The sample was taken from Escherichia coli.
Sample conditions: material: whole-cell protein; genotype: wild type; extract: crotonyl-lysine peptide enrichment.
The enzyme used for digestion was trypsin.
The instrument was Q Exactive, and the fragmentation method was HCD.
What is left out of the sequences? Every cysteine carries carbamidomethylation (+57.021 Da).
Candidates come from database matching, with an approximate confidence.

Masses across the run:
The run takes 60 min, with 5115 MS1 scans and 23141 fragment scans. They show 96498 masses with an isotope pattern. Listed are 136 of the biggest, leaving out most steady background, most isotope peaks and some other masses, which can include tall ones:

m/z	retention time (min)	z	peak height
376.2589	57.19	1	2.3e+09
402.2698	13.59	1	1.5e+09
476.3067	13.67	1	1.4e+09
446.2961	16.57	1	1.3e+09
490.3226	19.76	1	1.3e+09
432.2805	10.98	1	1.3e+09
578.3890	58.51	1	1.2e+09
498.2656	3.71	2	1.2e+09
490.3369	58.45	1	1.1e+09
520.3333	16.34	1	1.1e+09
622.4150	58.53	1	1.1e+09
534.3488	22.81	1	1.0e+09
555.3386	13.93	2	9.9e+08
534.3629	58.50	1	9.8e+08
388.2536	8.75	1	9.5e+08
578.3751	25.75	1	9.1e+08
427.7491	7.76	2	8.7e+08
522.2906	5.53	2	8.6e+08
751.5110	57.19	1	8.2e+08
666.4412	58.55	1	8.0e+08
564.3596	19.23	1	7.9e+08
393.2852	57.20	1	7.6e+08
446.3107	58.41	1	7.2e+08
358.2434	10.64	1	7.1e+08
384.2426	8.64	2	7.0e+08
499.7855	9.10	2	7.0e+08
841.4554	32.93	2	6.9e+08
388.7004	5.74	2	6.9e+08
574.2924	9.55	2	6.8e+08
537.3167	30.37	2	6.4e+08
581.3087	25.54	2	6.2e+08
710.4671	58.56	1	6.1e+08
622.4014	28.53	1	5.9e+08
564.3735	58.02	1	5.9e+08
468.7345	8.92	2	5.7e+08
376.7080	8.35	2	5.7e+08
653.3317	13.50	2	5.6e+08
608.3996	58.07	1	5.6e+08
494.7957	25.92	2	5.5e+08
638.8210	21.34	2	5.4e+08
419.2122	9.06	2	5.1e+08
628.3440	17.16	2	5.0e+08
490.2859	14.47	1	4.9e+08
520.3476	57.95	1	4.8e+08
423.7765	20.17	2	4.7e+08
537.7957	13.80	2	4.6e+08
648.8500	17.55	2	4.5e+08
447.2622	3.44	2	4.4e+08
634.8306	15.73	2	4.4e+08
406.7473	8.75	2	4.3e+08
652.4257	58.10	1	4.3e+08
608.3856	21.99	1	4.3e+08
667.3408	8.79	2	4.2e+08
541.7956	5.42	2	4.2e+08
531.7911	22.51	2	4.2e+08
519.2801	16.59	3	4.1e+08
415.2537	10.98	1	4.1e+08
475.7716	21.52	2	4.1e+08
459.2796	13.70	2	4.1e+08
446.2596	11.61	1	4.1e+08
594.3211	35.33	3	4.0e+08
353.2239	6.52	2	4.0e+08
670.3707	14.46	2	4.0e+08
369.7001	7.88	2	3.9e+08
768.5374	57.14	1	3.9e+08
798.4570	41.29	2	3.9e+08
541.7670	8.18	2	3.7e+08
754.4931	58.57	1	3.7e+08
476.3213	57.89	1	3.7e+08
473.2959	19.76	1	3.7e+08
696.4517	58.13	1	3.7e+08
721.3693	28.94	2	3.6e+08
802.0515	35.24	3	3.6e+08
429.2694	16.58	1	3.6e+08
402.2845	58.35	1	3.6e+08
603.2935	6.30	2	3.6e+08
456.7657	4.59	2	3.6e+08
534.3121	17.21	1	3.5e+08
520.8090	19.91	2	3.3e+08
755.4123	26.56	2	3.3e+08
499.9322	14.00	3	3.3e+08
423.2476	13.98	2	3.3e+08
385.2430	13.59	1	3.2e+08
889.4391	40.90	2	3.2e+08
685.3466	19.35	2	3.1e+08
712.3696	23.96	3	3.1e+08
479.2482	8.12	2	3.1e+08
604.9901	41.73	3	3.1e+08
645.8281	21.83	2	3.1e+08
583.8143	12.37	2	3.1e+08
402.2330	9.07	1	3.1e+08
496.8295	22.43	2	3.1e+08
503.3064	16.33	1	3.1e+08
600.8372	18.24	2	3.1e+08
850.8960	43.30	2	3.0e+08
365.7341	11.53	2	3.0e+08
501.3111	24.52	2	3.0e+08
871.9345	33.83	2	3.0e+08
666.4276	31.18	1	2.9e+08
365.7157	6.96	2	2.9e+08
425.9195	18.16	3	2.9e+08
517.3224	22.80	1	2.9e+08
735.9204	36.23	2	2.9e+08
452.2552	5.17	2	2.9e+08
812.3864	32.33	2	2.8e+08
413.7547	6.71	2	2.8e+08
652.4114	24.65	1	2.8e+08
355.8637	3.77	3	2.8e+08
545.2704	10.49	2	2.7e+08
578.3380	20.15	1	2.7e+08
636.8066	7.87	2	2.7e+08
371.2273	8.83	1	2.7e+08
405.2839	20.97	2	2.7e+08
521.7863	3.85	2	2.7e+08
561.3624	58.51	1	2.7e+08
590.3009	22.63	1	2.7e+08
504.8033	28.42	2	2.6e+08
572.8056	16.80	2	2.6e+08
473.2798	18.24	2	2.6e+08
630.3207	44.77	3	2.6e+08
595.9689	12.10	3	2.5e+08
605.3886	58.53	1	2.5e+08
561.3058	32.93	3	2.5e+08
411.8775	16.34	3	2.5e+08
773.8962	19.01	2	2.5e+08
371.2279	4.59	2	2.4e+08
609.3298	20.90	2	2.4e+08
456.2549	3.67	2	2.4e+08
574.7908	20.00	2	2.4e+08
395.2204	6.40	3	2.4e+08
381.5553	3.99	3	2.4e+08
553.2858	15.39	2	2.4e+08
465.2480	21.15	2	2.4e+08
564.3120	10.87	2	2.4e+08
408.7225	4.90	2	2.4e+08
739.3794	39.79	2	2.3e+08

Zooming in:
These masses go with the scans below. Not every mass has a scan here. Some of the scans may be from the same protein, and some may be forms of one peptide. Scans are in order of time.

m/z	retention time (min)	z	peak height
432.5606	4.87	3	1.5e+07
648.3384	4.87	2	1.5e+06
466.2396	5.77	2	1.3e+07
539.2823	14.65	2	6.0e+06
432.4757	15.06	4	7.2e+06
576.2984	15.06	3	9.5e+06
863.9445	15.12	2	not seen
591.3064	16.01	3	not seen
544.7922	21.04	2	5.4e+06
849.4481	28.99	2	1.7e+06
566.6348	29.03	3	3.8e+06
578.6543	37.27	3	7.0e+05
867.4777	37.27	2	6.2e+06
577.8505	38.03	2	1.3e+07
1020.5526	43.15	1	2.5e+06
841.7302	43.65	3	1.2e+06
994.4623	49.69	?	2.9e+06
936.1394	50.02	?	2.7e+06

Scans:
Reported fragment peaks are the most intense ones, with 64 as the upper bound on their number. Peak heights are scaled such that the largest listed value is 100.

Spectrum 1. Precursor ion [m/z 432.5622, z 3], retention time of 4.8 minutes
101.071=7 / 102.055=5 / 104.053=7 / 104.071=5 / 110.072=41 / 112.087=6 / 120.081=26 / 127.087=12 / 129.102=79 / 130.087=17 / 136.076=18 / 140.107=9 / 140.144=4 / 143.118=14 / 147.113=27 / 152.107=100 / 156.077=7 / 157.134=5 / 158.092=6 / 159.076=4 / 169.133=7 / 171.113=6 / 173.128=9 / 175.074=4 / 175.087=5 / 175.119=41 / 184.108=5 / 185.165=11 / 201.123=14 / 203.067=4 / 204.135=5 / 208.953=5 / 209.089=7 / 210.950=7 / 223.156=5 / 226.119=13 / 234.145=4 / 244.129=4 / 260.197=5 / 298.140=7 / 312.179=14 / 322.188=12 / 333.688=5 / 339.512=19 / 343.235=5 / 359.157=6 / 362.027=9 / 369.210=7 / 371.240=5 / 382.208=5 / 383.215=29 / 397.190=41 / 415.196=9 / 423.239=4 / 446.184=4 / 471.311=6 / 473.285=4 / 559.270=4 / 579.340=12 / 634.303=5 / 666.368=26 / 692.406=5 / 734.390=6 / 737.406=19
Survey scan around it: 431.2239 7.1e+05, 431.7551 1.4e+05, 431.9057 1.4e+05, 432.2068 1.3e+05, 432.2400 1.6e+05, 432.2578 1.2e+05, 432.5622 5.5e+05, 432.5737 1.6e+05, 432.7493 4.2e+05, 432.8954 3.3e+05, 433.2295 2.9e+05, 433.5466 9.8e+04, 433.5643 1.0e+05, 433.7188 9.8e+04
Assigned peaks: 175.119 = y1; 110.072 = immonium H; 383.215 = y3; 666.368 = y5; 737.406 = y6; 312.179 = y2; 226.119 = b2-18; 579.340 = y4; 369.210 = y6^2+; 158.092 = y1-17; 112.087 = immonium R-17; 359.157 = b3; 333.688 = y5^2+; 446.184 = b4; 559.270 = b5; 244.129 = b2
Leading candidate: DKDSLASK(cr)AHR
P(correct): 0.98
Source protein: UDP-galactopyranose mutase (glf, P37747)

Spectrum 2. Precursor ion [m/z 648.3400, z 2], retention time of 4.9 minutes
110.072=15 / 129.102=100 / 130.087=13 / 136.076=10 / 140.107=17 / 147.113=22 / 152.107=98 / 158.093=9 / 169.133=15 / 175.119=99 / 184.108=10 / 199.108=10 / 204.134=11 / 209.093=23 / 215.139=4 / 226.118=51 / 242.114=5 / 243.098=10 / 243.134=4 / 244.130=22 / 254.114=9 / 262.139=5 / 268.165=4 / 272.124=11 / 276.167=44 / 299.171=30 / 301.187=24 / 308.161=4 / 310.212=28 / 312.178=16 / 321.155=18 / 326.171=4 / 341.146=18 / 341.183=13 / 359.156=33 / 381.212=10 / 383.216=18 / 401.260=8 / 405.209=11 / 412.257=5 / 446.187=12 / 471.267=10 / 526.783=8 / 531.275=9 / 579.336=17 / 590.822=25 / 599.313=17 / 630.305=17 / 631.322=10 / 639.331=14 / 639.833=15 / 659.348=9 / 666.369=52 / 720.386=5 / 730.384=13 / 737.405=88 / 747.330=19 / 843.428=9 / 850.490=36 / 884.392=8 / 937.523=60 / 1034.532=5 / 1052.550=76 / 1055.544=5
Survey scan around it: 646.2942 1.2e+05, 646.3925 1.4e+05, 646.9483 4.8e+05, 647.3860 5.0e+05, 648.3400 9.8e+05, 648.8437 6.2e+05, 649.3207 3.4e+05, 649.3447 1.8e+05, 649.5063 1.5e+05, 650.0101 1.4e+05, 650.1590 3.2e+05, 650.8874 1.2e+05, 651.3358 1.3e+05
The same neutral mass as scan 1, in a different charge state and at about the same time. Recurring here: scan 1's b3, b4, y1, y2, y3, y4, y5 and y6.
Assigned peaks: 175.119 = y1; 737.405 = y6; 1052.550 = y9; 937.523 = y8; 666.369 = y5; 226.118 = b2-18; 850.490 = y7; 359.156 = b3; 590.822 = y10^2+; 244.130 = b2; 341.146 = b3-18; 383.216 = y3; 630.305 = b6; 579.336 = y4; 312.178 = y2; 110.072 = immonium H; 639.833 = p-18^2+ isotope; 639.331 = p-18^2+; 446.187 = b4; 158.093 = y1-17; 526.783 = y9^2+; 1034.532 = y9-18; 720.386 = y6-17; 268.165 = internal K(cr)A
Leading candidate: DKDSLASK(cr)AHR
P(correct): 0.99
Source protein: UDP-galactopyranose mutase (glf, P37747)

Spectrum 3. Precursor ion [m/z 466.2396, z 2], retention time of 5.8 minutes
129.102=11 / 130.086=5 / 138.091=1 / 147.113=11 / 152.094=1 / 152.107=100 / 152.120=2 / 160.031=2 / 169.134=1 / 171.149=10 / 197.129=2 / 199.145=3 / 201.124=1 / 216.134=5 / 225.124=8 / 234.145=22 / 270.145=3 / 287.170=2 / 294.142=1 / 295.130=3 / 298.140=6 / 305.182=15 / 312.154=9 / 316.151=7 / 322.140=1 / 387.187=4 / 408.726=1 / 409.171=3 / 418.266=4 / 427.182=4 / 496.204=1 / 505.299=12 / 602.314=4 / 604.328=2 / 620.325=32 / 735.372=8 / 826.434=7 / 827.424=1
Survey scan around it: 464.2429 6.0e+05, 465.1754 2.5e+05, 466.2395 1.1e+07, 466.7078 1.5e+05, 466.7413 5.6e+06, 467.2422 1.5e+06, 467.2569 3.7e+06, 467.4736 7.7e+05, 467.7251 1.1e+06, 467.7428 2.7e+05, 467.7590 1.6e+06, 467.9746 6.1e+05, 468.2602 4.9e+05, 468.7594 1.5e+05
Assigned peaks: 620.325 = y6; 234.145 = y2; 305.182 = y3; 505.299 = y5; 147.113 = y1; 129.102 = y1-18; 312.154 = b2; 316.151 = internal DSL; 298.140 = internal DSL-18; 130.086 = y1-17; 216.134 = y2-18; 427.182 = b3; 602.314 = y6-18; 418.266 = y4; 387.187 = internal DSLA; 409.171 = b3-18; 295.130 = b2-17; 287.170 = y3-18; 408.726 = y7^2+; 496.204 = b4-18; 294.142 = b2-18; 201.124 = y4-17^2+
Leading candidate: DK(cr)DSLASK
P(correct): 0.99
Source protein: UDP-galactopyranose mutase (glf, P37747)

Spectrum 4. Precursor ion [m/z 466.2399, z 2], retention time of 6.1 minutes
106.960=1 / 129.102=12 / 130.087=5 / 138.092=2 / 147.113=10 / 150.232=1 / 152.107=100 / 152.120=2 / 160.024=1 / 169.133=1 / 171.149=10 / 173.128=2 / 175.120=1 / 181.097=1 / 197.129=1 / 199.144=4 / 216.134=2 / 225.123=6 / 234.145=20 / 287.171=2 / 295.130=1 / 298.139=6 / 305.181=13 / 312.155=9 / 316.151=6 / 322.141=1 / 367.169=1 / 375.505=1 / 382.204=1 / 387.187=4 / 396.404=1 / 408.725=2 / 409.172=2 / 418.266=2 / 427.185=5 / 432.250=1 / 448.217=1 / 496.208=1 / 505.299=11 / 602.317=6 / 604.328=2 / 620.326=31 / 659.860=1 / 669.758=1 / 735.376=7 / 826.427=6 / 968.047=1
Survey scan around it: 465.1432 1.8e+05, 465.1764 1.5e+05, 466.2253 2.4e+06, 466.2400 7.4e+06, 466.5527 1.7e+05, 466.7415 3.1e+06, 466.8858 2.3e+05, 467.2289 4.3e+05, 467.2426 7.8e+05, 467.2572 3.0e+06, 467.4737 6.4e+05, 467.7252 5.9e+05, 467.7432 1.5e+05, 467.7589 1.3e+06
The same precursor as scan 3 and at about the same time. Shared peaks include that scan's b3, y1, y2, y3, y4, y5, y6 and y7^2+.
Assigned peaks: 620.326 = y6; 234.145 = y2; 305.181 = y3; 129.102 = y1-18; 505.299 = y5; 147.113 = y1; 312.155 = b2; 602.317 = y6-18; 298.139 = internal DSL-18; 316.151 = internal DSL; 130.087 = y1-17; 427.185 = b3; 387.187 = internal DSLA; 418.266 = y4; 216.134 = y2-18; 408.725 = y7^2+; 409.172 = b3-18; 287.171 = y3-18; 496.208 = b4-18; 295.130 = b2-17
Leading candidate: DK(cr)DSLASK
P(correct): 0.99
Source protein: UDP-galactopyranose mutase (glf, P37747)

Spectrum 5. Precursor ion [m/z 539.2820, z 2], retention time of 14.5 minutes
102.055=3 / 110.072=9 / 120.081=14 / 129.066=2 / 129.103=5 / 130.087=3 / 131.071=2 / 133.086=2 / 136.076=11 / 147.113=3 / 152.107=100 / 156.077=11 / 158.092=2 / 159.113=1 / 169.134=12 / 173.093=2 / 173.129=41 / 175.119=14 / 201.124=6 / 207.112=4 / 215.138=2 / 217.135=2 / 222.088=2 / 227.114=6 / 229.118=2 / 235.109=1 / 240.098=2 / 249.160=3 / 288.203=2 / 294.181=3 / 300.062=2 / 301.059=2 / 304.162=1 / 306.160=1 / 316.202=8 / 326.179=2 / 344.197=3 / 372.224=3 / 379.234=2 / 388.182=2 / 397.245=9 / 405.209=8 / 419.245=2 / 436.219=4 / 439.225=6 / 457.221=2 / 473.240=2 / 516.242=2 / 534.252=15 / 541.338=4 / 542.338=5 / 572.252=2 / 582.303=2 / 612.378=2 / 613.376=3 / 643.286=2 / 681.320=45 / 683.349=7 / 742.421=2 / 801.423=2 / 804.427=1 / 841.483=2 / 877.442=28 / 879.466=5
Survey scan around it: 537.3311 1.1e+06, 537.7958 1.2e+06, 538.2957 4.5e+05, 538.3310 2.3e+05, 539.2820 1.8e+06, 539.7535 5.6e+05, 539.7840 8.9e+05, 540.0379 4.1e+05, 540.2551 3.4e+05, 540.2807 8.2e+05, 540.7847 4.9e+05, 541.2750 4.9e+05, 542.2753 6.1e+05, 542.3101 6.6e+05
Assigned peaks: 681.320 = y5; 173.129 = a2; 877.442 = y6; 534.252 = y4; 120.081 = immonium F; 175.119 = y1; 397.245 = b3; 316.202 = internal K(cr)F-28; 405.209 = y3; 439.225 = y6^2+; 201.124 = b2; 344.197 = internal K(cr)F; 102.055 = immonium E; 516.242 = y4-18; 158.092 = y1-17; 388.182 = y3-17; 473.240 = internal K(cr)FE; 379.234 = b3-18; 304.162 = y2
Leading candidate: SLK(cr)FETER
P(correct): 0.99
Source protein: UDP-galactopyranose mutase (glf, P37747)

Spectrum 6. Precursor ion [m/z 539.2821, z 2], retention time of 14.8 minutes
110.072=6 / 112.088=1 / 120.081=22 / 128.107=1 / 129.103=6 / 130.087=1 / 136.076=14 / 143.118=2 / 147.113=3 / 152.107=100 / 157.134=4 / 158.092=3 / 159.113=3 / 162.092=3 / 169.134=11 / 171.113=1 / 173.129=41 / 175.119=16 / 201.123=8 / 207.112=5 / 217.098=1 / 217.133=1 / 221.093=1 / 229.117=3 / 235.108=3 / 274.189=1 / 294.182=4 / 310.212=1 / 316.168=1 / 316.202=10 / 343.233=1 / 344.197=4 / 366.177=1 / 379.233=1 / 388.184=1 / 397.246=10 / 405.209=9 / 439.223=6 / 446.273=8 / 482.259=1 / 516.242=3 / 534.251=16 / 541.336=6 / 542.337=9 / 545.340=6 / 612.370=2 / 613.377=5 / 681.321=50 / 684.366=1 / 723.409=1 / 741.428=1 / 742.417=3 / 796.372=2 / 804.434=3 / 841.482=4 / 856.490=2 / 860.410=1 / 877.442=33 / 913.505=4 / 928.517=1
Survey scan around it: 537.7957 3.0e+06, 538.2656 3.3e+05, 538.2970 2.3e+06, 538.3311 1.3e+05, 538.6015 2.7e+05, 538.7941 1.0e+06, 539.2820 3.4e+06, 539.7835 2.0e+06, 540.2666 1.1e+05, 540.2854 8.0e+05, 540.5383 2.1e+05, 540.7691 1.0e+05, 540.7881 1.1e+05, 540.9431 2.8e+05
The same precursor as scan 5 and at about the same time. Shared peaks include that scan's b2, b3, y1, y3, y4, y5, y6 and y6^2+.
Assigned peaks: 681.321 = y5; 173.129 = a2; 877.442 = y6; 120.081 = immonium F; 534.251 = y4; 175.119 = y1; 397.246 = b3; 316.202 = internal K(cr)F-28; 405.209 = y3; 201.123 = b2; 439.223 = y6^2+; 344.197 = internal K(cr)F; 516.242 = y4-18; 158.092 = y1-17; 379.233 = b3-18; 388.184 = y3-17; 310.212 = internal LK(cr); 112.088 = immonium R-17; 860.410 = y6-17
Leading candidate: SLK(cr)FETER
P(correct): 0.99
Source protein: UDP-galactopyranose mutase (glf, P37747)

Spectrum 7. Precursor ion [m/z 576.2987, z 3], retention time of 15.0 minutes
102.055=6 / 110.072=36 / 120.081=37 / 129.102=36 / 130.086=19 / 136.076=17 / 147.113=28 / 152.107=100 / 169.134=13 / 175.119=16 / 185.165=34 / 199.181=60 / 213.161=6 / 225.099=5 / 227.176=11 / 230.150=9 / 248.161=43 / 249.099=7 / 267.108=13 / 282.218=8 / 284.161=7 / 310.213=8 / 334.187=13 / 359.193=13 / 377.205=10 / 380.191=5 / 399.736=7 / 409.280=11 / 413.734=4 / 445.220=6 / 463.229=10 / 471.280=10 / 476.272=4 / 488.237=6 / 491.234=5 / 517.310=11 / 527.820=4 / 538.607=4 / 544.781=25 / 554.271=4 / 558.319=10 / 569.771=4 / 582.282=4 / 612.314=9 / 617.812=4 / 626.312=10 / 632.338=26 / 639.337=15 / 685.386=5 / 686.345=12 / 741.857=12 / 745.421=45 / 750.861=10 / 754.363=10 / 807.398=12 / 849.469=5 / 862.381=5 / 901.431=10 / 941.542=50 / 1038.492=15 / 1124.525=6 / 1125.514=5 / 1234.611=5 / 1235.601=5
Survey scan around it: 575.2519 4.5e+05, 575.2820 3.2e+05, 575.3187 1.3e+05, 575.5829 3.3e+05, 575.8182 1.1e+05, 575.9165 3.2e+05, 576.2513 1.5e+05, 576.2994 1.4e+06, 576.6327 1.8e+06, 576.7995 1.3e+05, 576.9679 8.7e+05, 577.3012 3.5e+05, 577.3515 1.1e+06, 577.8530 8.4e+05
Assigned peaks: 199.181 = a2; 248.161 = y2; 120.081 = immonium F; 110.072 = immonium H; 129.102 = y1-18; 147.113 = y1; 544.781 = b8^2+; 130.086 = y1-17; 136.076 = immonium Y; 1038.492 = y8; 639.337 = y5; 359.193 = y3-18; 267.108 = internal EH; 334.187 = internal HK(cr); 686.345 = y10^2+; 741.857 = y11-18^2+; 807.398 = y12^2+; 227.176 = b2; 463.229 = internal EHK(cr); 754.363 = y6; 626.312 = b9^2+; 377.205 = y3; 750.861 = y11^2+; 901.431 = y7; 230.150 = y2-18; 249.099 = internal EH-18; 445.220 = internal EHK(cr)-18; 102.055 = immonium E; 1234.611 = y9; 380.191 = internal IEH; 476.272 = y4; 413.734 = b6^2+; 538.607 = y12^3+; 617.812 = y9^2+
Leading candidate: IIEHK(cr)HFDYVETK
P(correct): 0.99
Source protein: UDP-galactopyranose mutase (glf, P37747)

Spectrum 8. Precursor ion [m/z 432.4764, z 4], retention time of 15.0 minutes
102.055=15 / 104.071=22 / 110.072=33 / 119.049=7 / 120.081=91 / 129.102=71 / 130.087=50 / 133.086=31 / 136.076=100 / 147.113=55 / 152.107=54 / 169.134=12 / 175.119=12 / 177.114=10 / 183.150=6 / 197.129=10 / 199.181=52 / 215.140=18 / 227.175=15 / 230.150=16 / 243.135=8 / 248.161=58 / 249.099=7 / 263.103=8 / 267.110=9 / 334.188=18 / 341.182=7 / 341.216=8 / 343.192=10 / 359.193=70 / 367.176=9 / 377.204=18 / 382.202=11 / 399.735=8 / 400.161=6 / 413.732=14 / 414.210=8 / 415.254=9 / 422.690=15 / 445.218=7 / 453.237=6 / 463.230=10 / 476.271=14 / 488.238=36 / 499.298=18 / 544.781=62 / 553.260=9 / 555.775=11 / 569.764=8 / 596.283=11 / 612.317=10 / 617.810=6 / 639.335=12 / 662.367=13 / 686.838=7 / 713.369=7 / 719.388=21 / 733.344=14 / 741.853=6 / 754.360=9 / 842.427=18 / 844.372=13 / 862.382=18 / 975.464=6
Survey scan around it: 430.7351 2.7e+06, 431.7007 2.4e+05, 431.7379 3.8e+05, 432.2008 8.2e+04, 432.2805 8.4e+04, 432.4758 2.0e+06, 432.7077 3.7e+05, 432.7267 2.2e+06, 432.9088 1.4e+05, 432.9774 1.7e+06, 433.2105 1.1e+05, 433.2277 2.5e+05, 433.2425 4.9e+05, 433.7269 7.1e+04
Same neutral mass as scan 7, at another charge and at about the same time. The peaks in common include that scan's b8^2+, y1, y2, y3, y4, y5, y6 and y9^2+.
Assigned peaks: 136.076 = immonium Y; 120.081 = immonium F; 129.102 = y1-18; 359.193 = y3-18; 544.781 = b8^2+; 248.161 = y2; 147.113 = y1; 199.181 = a2; 130.087 = y1-17; 110.072 = immonium H; 334.188 = internal HK(cr); 377.204 = y3; 215.140 = internal IE-28; 230.150 = y2-18; 227.175 = b2; 102.055 = immonium E; 476.271 = y4; 413.732 = b6^2+; 639.335 = y5; 596.283 = internal K(cr)HFD; 463.230 = internal EHK(cr); 754.360 = y6; 267.110 = internal EH; 243.135 = internal IE; 263.103 = internal FD; 249.099 = internal EH-18; 445.218 = internal EHK(cr)-18; 617.810 = y9^2+; 400.161 = internal HFD; 741.853 = y11-18^2+
Leading candidate: IIEHK(cr)HFDYVETK
P(correct): 0.99
Source protein: UDP-galactopyranose mutase (glf, P37747)

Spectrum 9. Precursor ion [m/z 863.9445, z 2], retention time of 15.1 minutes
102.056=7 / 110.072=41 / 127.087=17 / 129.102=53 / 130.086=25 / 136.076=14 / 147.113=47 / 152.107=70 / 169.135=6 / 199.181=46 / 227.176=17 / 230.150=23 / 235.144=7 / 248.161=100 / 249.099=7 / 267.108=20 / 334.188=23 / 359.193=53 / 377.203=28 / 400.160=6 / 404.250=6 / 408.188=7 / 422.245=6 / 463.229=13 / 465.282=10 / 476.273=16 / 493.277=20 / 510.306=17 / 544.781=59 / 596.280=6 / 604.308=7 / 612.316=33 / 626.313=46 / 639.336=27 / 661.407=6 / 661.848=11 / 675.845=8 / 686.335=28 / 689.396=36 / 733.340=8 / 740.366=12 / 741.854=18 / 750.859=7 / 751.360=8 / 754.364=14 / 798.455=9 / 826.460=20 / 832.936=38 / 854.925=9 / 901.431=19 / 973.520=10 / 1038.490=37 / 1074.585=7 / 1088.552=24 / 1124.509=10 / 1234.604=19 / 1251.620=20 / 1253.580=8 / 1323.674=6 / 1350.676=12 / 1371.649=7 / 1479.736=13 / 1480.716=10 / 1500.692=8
The same neutral mass as scan 7, at another charge and at about the same time. Recurring here: that scan's y4, y5, y6, y7, y8, y9, y10^2+ and y11^2+.
Assigned peaks: 248.161 = y2; 544.781 = b8^2+; 359.193 = y3-18; 129.102 = y1-18; 147.113 = y1; 626.313 = b9^2+; 199.181 = a2; 110.072 = immonium H; 1038.490 = y8; 689.396 = b5; 377.203 = y3; 686.335 = y10^2+; 639.336 = y5; 130.086 = y1-17; 1088.552 = b8; 334.188 = internal HK(cr); 230.150 = y2-18; 493.277 = b4; 826.460 = b6; 267.108 = internal EH; 1251.620 = b9; 901.431 = y7; 1234.604 = y9; 741.854 = y11-18^2+; 227.176 = b2; 476.273 = y4; 136.076 = immonium Y; 754.364 = y6; 1479.736 = b11; 463.229 = internal EHK(cr); 740.366 = b11^2+; 1350.676 = b10; 973.520 = b7; 465.282 = a4; 675.845 = b10^2+; 751.360 = y11^2+ isotope; 1500.692 = y11; 750.859 = y11^2+; 102.056 = immonium E; 249.099 = internal EH-18; 596.280 = internal K(cr)HFD; 400.160 = internal HFD; 661.407 = a5
Leading candidate: IIEHK(cr)HFDYVETK
P(correct): 0.99
Source protein: UDP-galactopyranose mutase (glf, P37747)

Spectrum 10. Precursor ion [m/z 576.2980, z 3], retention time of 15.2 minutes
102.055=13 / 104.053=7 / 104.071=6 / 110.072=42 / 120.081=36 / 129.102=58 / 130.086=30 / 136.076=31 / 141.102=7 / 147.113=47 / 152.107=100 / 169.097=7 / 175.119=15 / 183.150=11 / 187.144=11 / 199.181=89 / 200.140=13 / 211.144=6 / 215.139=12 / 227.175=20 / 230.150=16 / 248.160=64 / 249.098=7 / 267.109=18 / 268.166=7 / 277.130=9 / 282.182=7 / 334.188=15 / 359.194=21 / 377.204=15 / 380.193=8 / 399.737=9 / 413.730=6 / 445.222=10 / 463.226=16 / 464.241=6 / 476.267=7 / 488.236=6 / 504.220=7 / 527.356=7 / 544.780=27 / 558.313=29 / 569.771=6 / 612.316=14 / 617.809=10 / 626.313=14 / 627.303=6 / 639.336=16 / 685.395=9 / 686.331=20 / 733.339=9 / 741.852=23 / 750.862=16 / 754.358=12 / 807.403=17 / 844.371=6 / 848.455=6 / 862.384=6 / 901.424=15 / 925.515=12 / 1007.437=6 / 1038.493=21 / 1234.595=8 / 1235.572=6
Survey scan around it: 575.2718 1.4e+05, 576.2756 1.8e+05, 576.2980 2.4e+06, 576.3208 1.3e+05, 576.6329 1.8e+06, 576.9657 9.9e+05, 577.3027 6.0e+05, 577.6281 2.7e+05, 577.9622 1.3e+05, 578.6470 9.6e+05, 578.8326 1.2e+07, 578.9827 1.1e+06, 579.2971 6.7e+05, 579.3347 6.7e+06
The same precursor as scan 7 and at about the same time. Recurring here: that scan's y6, y7, y8, y9, y9^2+, y10^2+, y11^2+ and y12^2+.
Assigned peaks: 199.181 = a2; 248.160 = y2; 129.102 = y1-18; 147.113 = y1; 110.072 = immonium H; 120.081 = immonium F; 136.076 = immonium Y; 130.086 = y1-17; 544.780 = b8^2+; 741.852 = y11-18^2+; 359.194 = y3-18; 1038.493 = y8; 686.331 = y10^2+; 227.175 = b2; 267.109 = internal EH; 807.403 = y12^2+; 750.862 = y11^2+; 230.150 = y2-18; 639.336 = y5; 901.424 = y7; 377.204 = y3; 334.188 = internal HK(cr); 626.313 = b9^2+; 102.055 = immonium E; 754.358 = y6; 617.809 = y9^2+; 1234.595 = y9; 380.193 = internal IEH; 476.267 = y4; 249.098 = internal EH-18; 413.730 = b6^2+
Leading candidate: IIEHK(cr)HFDYVETK
P(correct): 0.99
Source protein: UDP-galactopyranose mutase (glf, P37747)

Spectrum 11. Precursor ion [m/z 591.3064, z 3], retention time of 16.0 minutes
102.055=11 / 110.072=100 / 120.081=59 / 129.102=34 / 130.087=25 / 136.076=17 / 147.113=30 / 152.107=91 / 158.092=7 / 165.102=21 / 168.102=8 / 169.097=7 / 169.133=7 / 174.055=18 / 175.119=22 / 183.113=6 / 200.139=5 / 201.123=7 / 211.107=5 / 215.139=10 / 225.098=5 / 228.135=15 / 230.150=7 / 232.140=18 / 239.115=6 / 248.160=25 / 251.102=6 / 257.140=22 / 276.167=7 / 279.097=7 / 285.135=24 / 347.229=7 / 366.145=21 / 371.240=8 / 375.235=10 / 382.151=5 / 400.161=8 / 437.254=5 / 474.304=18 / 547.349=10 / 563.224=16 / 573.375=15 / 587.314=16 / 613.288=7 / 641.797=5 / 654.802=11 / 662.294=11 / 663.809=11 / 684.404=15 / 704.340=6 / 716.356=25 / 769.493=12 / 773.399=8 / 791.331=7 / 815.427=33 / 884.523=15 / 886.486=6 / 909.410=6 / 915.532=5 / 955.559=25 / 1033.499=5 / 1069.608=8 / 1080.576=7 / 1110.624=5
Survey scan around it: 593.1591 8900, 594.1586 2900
Assigned peaks: 110.072 = immonium H; 120.081 = immonium F; 129.102 = y1-18; 147.113 = y1; 130.087 = y1-17; 248.160 = y2; 285.135 = b2; 257.140 = a2; 136.076 = immonium Y; 563.224 = b4; 684.404 = y6; 663.809 = b10^2+; 102.055 = immonium E; 662.294 = b5; 654.802 = b10-18^2+; 547.349 = y5; 215.139 = y4-17^2+; 400.161 = b3; 230.150 = y2-18; 201.123 = internal TV; 613.288 = b9^2+; 347.229 = y3; 791.331 = b6; 279.097 = internal DY; 239.115 = internal HT; 183.113 = internal TV-18; 704.340 = b11-18^2+; 251.102 = internal DY-28; 382.151 = b3-18; 1110.624 = y9; 437.254 = internal HTVV
Leading candidate: HFDYVETK(cr)HTVVTK
P(correct): 0.99
Source protein: UDP-galactopyranose mutase (glf, P37747)

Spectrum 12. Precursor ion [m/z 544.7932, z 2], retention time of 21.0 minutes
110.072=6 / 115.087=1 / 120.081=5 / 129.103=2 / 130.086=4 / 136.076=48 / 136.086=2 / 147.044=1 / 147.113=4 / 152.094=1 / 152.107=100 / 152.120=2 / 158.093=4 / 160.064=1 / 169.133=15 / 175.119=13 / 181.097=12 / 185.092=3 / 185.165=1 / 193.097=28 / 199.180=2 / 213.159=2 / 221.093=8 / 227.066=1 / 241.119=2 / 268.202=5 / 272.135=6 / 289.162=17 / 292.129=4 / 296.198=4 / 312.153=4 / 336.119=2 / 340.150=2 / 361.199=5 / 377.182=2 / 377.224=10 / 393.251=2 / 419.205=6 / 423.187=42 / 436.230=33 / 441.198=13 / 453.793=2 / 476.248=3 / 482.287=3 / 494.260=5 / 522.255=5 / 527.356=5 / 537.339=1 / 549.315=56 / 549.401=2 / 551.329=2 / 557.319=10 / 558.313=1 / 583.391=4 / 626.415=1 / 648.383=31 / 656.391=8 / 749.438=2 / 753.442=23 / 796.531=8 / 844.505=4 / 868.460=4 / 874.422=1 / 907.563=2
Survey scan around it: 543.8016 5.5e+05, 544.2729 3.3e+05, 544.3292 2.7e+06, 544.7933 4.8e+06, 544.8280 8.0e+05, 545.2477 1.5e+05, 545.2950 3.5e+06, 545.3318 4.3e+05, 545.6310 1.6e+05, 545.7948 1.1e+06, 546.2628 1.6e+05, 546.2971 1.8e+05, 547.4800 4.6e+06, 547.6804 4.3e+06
Assigned peaks: 549.315 = y5; 423.187 = b3-18; 436.230 = y4; 648.383 = y6; 289.162 = y3; 175.119 = y1; 441.198 = b3; 419.205 = y4-17; 272.135 = y3-17; 522.255 = b4-18; 120.081 = immonium F; 844.505 = y7; 158.093 = y1-17; 227.066 = b2-18
Leading candidate: EDK(cr)VIFGGR
P(correct): 0.99
Source protein: UDP-galactopyranose mutase (glf, P37747)

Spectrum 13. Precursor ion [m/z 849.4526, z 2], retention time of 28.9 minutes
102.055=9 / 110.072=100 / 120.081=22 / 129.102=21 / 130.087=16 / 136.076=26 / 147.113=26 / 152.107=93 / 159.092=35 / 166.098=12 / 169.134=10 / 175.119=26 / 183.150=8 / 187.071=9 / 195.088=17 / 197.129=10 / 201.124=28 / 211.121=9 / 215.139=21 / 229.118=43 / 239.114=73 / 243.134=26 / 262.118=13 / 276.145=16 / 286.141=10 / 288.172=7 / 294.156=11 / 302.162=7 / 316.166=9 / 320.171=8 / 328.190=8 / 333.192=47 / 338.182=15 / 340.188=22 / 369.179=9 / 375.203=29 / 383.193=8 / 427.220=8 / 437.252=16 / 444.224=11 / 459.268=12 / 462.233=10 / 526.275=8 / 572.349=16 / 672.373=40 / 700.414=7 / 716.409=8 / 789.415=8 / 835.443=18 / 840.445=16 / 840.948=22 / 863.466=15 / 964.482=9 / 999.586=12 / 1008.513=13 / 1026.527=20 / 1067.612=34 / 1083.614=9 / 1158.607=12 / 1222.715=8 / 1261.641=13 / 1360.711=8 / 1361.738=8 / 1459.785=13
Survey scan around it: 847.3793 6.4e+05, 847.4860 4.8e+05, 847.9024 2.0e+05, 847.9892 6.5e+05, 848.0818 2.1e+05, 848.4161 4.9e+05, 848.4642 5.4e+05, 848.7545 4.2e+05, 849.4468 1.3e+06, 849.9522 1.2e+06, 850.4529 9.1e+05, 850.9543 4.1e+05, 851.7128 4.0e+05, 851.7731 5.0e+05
Assigned peaks: 110.072 = immonium H; 239.114 = b2; 333.192 = y2; 672.373 = y5; 159.092 = immonium W; 201.124 = internal TV; 243.134 = internal LE; 147.113 = y1; 136.076 = immonium Y; 340.188 = internal PLE; 840.948 = p-18^2+ isotope; 129.102 = y1-18; 215.139 = internal LE-28; 1026.527 = b8; 835.443 = y6; 130.087 = y1-17; 437.252 = b4; 840.445 = p-18^2+; 338.182 = b3; 863.466 = b7; 1008.513 = b8-18; 1459.785 = y11; 1261.641 = y9; 444.224 = y3-18; 462.233 = y3; 316.166 = y2-17; 964.482 = y7; 102.055 = immonium E; 211.121 = a2; 716.409 = b6-18; 1360.711 = y10; 320.171 = b3-18; 427.220 = internal TK(cr)E
Leading candidate: HTVVTK(cr)EYPLEWK
P(correct): 0.99
Source protein: UDP-galactopyranose mutase (glf, P37747)

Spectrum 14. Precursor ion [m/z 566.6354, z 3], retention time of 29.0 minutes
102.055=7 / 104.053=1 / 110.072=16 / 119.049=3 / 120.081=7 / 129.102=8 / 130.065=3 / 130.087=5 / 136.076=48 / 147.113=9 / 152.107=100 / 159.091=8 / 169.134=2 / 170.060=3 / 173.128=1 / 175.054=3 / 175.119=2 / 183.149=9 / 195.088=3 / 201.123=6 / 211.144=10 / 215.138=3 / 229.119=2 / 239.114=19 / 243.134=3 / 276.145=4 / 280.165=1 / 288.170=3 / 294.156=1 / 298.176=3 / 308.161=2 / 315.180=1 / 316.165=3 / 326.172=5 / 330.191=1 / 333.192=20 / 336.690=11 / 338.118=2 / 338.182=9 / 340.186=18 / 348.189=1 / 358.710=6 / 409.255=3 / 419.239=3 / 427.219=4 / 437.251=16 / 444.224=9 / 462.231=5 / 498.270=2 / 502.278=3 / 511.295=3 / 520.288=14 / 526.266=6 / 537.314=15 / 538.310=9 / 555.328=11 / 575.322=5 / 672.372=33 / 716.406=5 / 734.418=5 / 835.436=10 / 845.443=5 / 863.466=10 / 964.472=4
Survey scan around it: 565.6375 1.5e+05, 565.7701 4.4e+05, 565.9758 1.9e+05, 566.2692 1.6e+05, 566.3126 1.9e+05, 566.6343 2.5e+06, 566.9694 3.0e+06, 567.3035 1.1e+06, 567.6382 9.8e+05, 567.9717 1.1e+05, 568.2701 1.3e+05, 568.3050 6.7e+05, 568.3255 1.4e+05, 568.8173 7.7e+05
The same neutral mass as scan 13, at another charge and at about the same time. Recurring here: scan 13's b4, b7, y1, y2, y3, y5, y6 and y7.
Assigned peaks: 136.076 = immonium Y; 672.372 = y5; 333.192 = y2; 239.114 = b2; 340.186 = internal PLE; 437.251 = b4; 110.072 = immonium H; 520.288 = b5-18; 336.690 = y5^2+; 863.466 = b7; 835.436 = y6; 211.144 = internal PL; 147.113 = y1; 338.182 = b3; 183.149 = internal PL-28; 444.224 = y3-18; 129.102 = y1-18; 159.091 = immonium W; 102.055 = immonium E; 201.123 = internal TV; 358.710 = b6-18^2+; 526.266 = internal PLEW; 575.322 = y4; 462.231 = y3; 734.418 = b6; 716.406 = b6-18; 326.172 = internal K(cr)E; 130.087 = y1-17; 964.472 = y7; 427.219 = internal TK(cr)E; 419.239 = b4-18; 215.138 = internal LE-28; 298.176 = internal TK(cr); 409.255 = a4; 316.165 = y2-17; 243.134 = internal LE; 308.161 = internal K(cr)E-18; 315.180 = y2-18; 173.128 = internal TV-28; 280.165 = internal TK(cr)-18
Leading candidate: HTVVTK(cr)EYPLEWK
P(correct): 0.99
Source protein: UDP-galactopyranose mutase (glf, P37747)

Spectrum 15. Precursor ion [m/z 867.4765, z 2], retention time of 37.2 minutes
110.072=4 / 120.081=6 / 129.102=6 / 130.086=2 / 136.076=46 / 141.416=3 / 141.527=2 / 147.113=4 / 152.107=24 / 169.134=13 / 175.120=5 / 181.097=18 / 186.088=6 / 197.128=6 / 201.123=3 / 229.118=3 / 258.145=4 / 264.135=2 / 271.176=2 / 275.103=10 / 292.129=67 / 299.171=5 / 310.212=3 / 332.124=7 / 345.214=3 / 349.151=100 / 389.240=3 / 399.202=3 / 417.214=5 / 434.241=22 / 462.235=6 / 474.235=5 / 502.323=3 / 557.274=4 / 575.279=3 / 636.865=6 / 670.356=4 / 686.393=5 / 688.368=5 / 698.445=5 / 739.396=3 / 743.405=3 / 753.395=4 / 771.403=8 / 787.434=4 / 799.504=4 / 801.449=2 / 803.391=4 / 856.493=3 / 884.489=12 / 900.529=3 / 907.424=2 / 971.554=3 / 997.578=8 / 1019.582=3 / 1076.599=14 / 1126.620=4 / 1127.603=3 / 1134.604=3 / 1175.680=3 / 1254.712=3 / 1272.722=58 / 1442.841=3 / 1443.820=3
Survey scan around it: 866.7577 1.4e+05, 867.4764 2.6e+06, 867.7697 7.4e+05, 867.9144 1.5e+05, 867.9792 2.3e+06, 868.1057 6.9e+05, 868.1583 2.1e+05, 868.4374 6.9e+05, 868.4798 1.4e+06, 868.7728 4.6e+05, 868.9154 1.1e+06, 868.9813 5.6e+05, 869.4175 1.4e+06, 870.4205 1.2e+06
Assigned peaks: 349.151 = b3; 292.129 = b2; 1272.722 = y11; 136.076 = immonium Y; 434.241 = a4; 1076.599 = y9; 169.134 = internal PV-28; 275.103 = b2-17; 332.124 = b3-17; 129.102 = y1-18; 197.128 = internal PV; 186.088 = internal QG; 462.235 = b4; 636.865 = y11^2+; 299.171 = internal QGI; 698.445 = y5; 474.235 = internal PVGGY; 147.113 = y1; 258.145 = y2-18; 502.323 = y4; 575.279 = internal PVGGYT; 1254.712 = y11-18; 1019.582 = y8; 389.240 = y3; 310.212 = internal K(cr)L; 264.135 = a2; 130.086 = y1-17
Leading candidate: YQGIPVGGYTK(cr)LIEK
P(correct): 0.99
Source protein: UDP-galactopyranose mutase (glf, P37747)

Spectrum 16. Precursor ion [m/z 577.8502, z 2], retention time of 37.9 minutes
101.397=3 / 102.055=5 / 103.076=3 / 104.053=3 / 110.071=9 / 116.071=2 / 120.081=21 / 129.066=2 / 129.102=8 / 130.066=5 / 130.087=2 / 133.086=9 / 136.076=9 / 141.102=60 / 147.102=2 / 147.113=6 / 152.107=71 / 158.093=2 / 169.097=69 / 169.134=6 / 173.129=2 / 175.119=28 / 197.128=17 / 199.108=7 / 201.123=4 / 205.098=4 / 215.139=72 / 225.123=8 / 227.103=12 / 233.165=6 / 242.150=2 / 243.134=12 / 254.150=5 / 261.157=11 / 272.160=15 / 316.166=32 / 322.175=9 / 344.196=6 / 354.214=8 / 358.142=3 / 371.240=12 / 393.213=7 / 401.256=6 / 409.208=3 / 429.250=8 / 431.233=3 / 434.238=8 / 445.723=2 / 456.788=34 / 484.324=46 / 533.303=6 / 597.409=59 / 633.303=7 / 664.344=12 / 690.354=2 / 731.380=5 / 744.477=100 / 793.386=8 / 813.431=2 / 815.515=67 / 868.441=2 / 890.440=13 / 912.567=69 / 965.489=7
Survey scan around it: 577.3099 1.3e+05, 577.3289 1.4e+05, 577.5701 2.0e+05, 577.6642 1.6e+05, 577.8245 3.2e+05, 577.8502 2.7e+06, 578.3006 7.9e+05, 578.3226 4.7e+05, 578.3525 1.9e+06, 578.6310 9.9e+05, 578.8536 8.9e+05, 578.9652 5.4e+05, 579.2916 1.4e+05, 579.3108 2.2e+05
Assigned peaks: 744.477 = y5; 215.139 = a2; 912.567 = y7; 169.097 = internal PA; 815.515 = y6; 141.102 = internal PA-28; 597.409 = y4; 484.324 = y3; 456.788 = y7^2+; 316.166 = internal PAF; 175.119 = y1; 120.081 = immonium F; 243.134 = b2; 371.240 = y2; 322.175 = b3-18; 429.250 = internal LPAF; 225.123 = b2-18; 354.214 = y2-17; 393.213 = b4-18; 102.055 = a1; 158.093 = y1-17
Leading candidate: ELPAFIIK(cr)R
P(correct): 0.99
Source protein: UDP-galactopyranose mutase (glf, P37747)

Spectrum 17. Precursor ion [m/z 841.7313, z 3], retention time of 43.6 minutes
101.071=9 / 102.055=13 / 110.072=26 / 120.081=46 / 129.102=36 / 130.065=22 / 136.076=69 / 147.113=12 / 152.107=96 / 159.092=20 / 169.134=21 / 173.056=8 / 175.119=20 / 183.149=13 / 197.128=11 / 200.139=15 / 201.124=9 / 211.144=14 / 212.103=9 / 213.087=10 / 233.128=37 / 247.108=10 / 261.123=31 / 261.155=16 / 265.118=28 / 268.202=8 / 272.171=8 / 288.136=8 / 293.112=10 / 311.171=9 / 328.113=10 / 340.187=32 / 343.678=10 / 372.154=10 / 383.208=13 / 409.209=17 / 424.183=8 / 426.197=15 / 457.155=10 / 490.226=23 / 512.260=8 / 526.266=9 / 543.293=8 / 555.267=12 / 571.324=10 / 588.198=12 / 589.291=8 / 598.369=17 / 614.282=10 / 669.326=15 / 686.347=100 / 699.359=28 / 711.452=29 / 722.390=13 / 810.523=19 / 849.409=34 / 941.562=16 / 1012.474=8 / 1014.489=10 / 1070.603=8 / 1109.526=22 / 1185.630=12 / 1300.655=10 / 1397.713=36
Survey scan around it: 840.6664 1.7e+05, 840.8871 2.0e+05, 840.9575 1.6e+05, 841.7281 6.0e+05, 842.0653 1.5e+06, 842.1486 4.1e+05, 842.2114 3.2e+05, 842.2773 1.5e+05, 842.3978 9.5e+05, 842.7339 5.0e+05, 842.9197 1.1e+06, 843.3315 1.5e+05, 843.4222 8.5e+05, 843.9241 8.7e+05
Assigned peaks: 686.347 = y6; 136.076 = immonium Y; 129.102 = y1-18; 849.409 = y7; 340.187 = internal PLE; 265.118 = a2; 490.226 = y4; 1109.526 = y9; 159.092 = immonium W; 261.155 = y2; 669.326 = y6-17; 426.197 = internal PVND; 102.055 = a1; 722.390 = internal PLEWK(cr); 555.267 = y9^2+; 147.113 = y1; 293.112 = b2; 1014.489 = b7; 372.154 = b3-18; 614.282 = b5-18; 343.678 = y6^2+; 526.266 = internal PLEW; 311.171 = internal PVN; 589.291 = y5; 1012.474 = y8; 424.183 = internal PYY
Leading candidate: EYPLEWK(cr)VGDEPYYPVNDNK
P(correct): 0.99
Source protein: UDP-galactopyranose mutase (glf, P37747)

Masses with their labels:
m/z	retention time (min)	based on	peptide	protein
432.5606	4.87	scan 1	DKDSLASK(cr)AHR	glf
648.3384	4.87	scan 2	DKDSLASK(cr)AHR	glf
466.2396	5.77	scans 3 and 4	DK(cr)DSLASK	glf
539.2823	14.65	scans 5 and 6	SLK(cr)FETER	glf
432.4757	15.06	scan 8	IIEHK(cr)HFDYVETK	glf
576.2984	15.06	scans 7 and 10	IIEHK(cr)HFDYVETK	glf
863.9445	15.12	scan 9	IIEHK(cr)HFDYVETK	glf
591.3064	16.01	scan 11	HFDYVETK(cr)HTVVTK	glf
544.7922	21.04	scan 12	EDK(cr)VIFGGR	glf
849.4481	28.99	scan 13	HTVVTK(cr)EYPLEWK	glf
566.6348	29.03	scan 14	HTVVTK(cr)EYPLEWK	glf
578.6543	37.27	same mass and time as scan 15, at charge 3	YQGIPVGGYTK(cr)LIEK	glf
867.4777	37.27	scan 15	YQGIPVGGYTK(cr)LIEK	glf
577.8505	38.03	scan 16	ELPAFIIK(cr)R	glf
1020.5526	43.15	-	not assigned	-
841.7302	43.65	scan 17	EYPLEWK(cr)VGDEPYYPVNDNK	glf
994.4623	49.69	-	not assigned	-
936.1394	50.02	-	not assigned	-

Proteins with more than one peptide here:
- Scans 1, 2, 3, 4, 5, 6, 7, 8, 9, 10, 11, 12, 13, 14, 15, 16 and 17: 10 peptides of UDP-galactopyranose mutase (glf, P37747). These scans cover residues 162-170, 186-200, 216-226, 248-255, 279-317 and 332-340 of its 367 residues.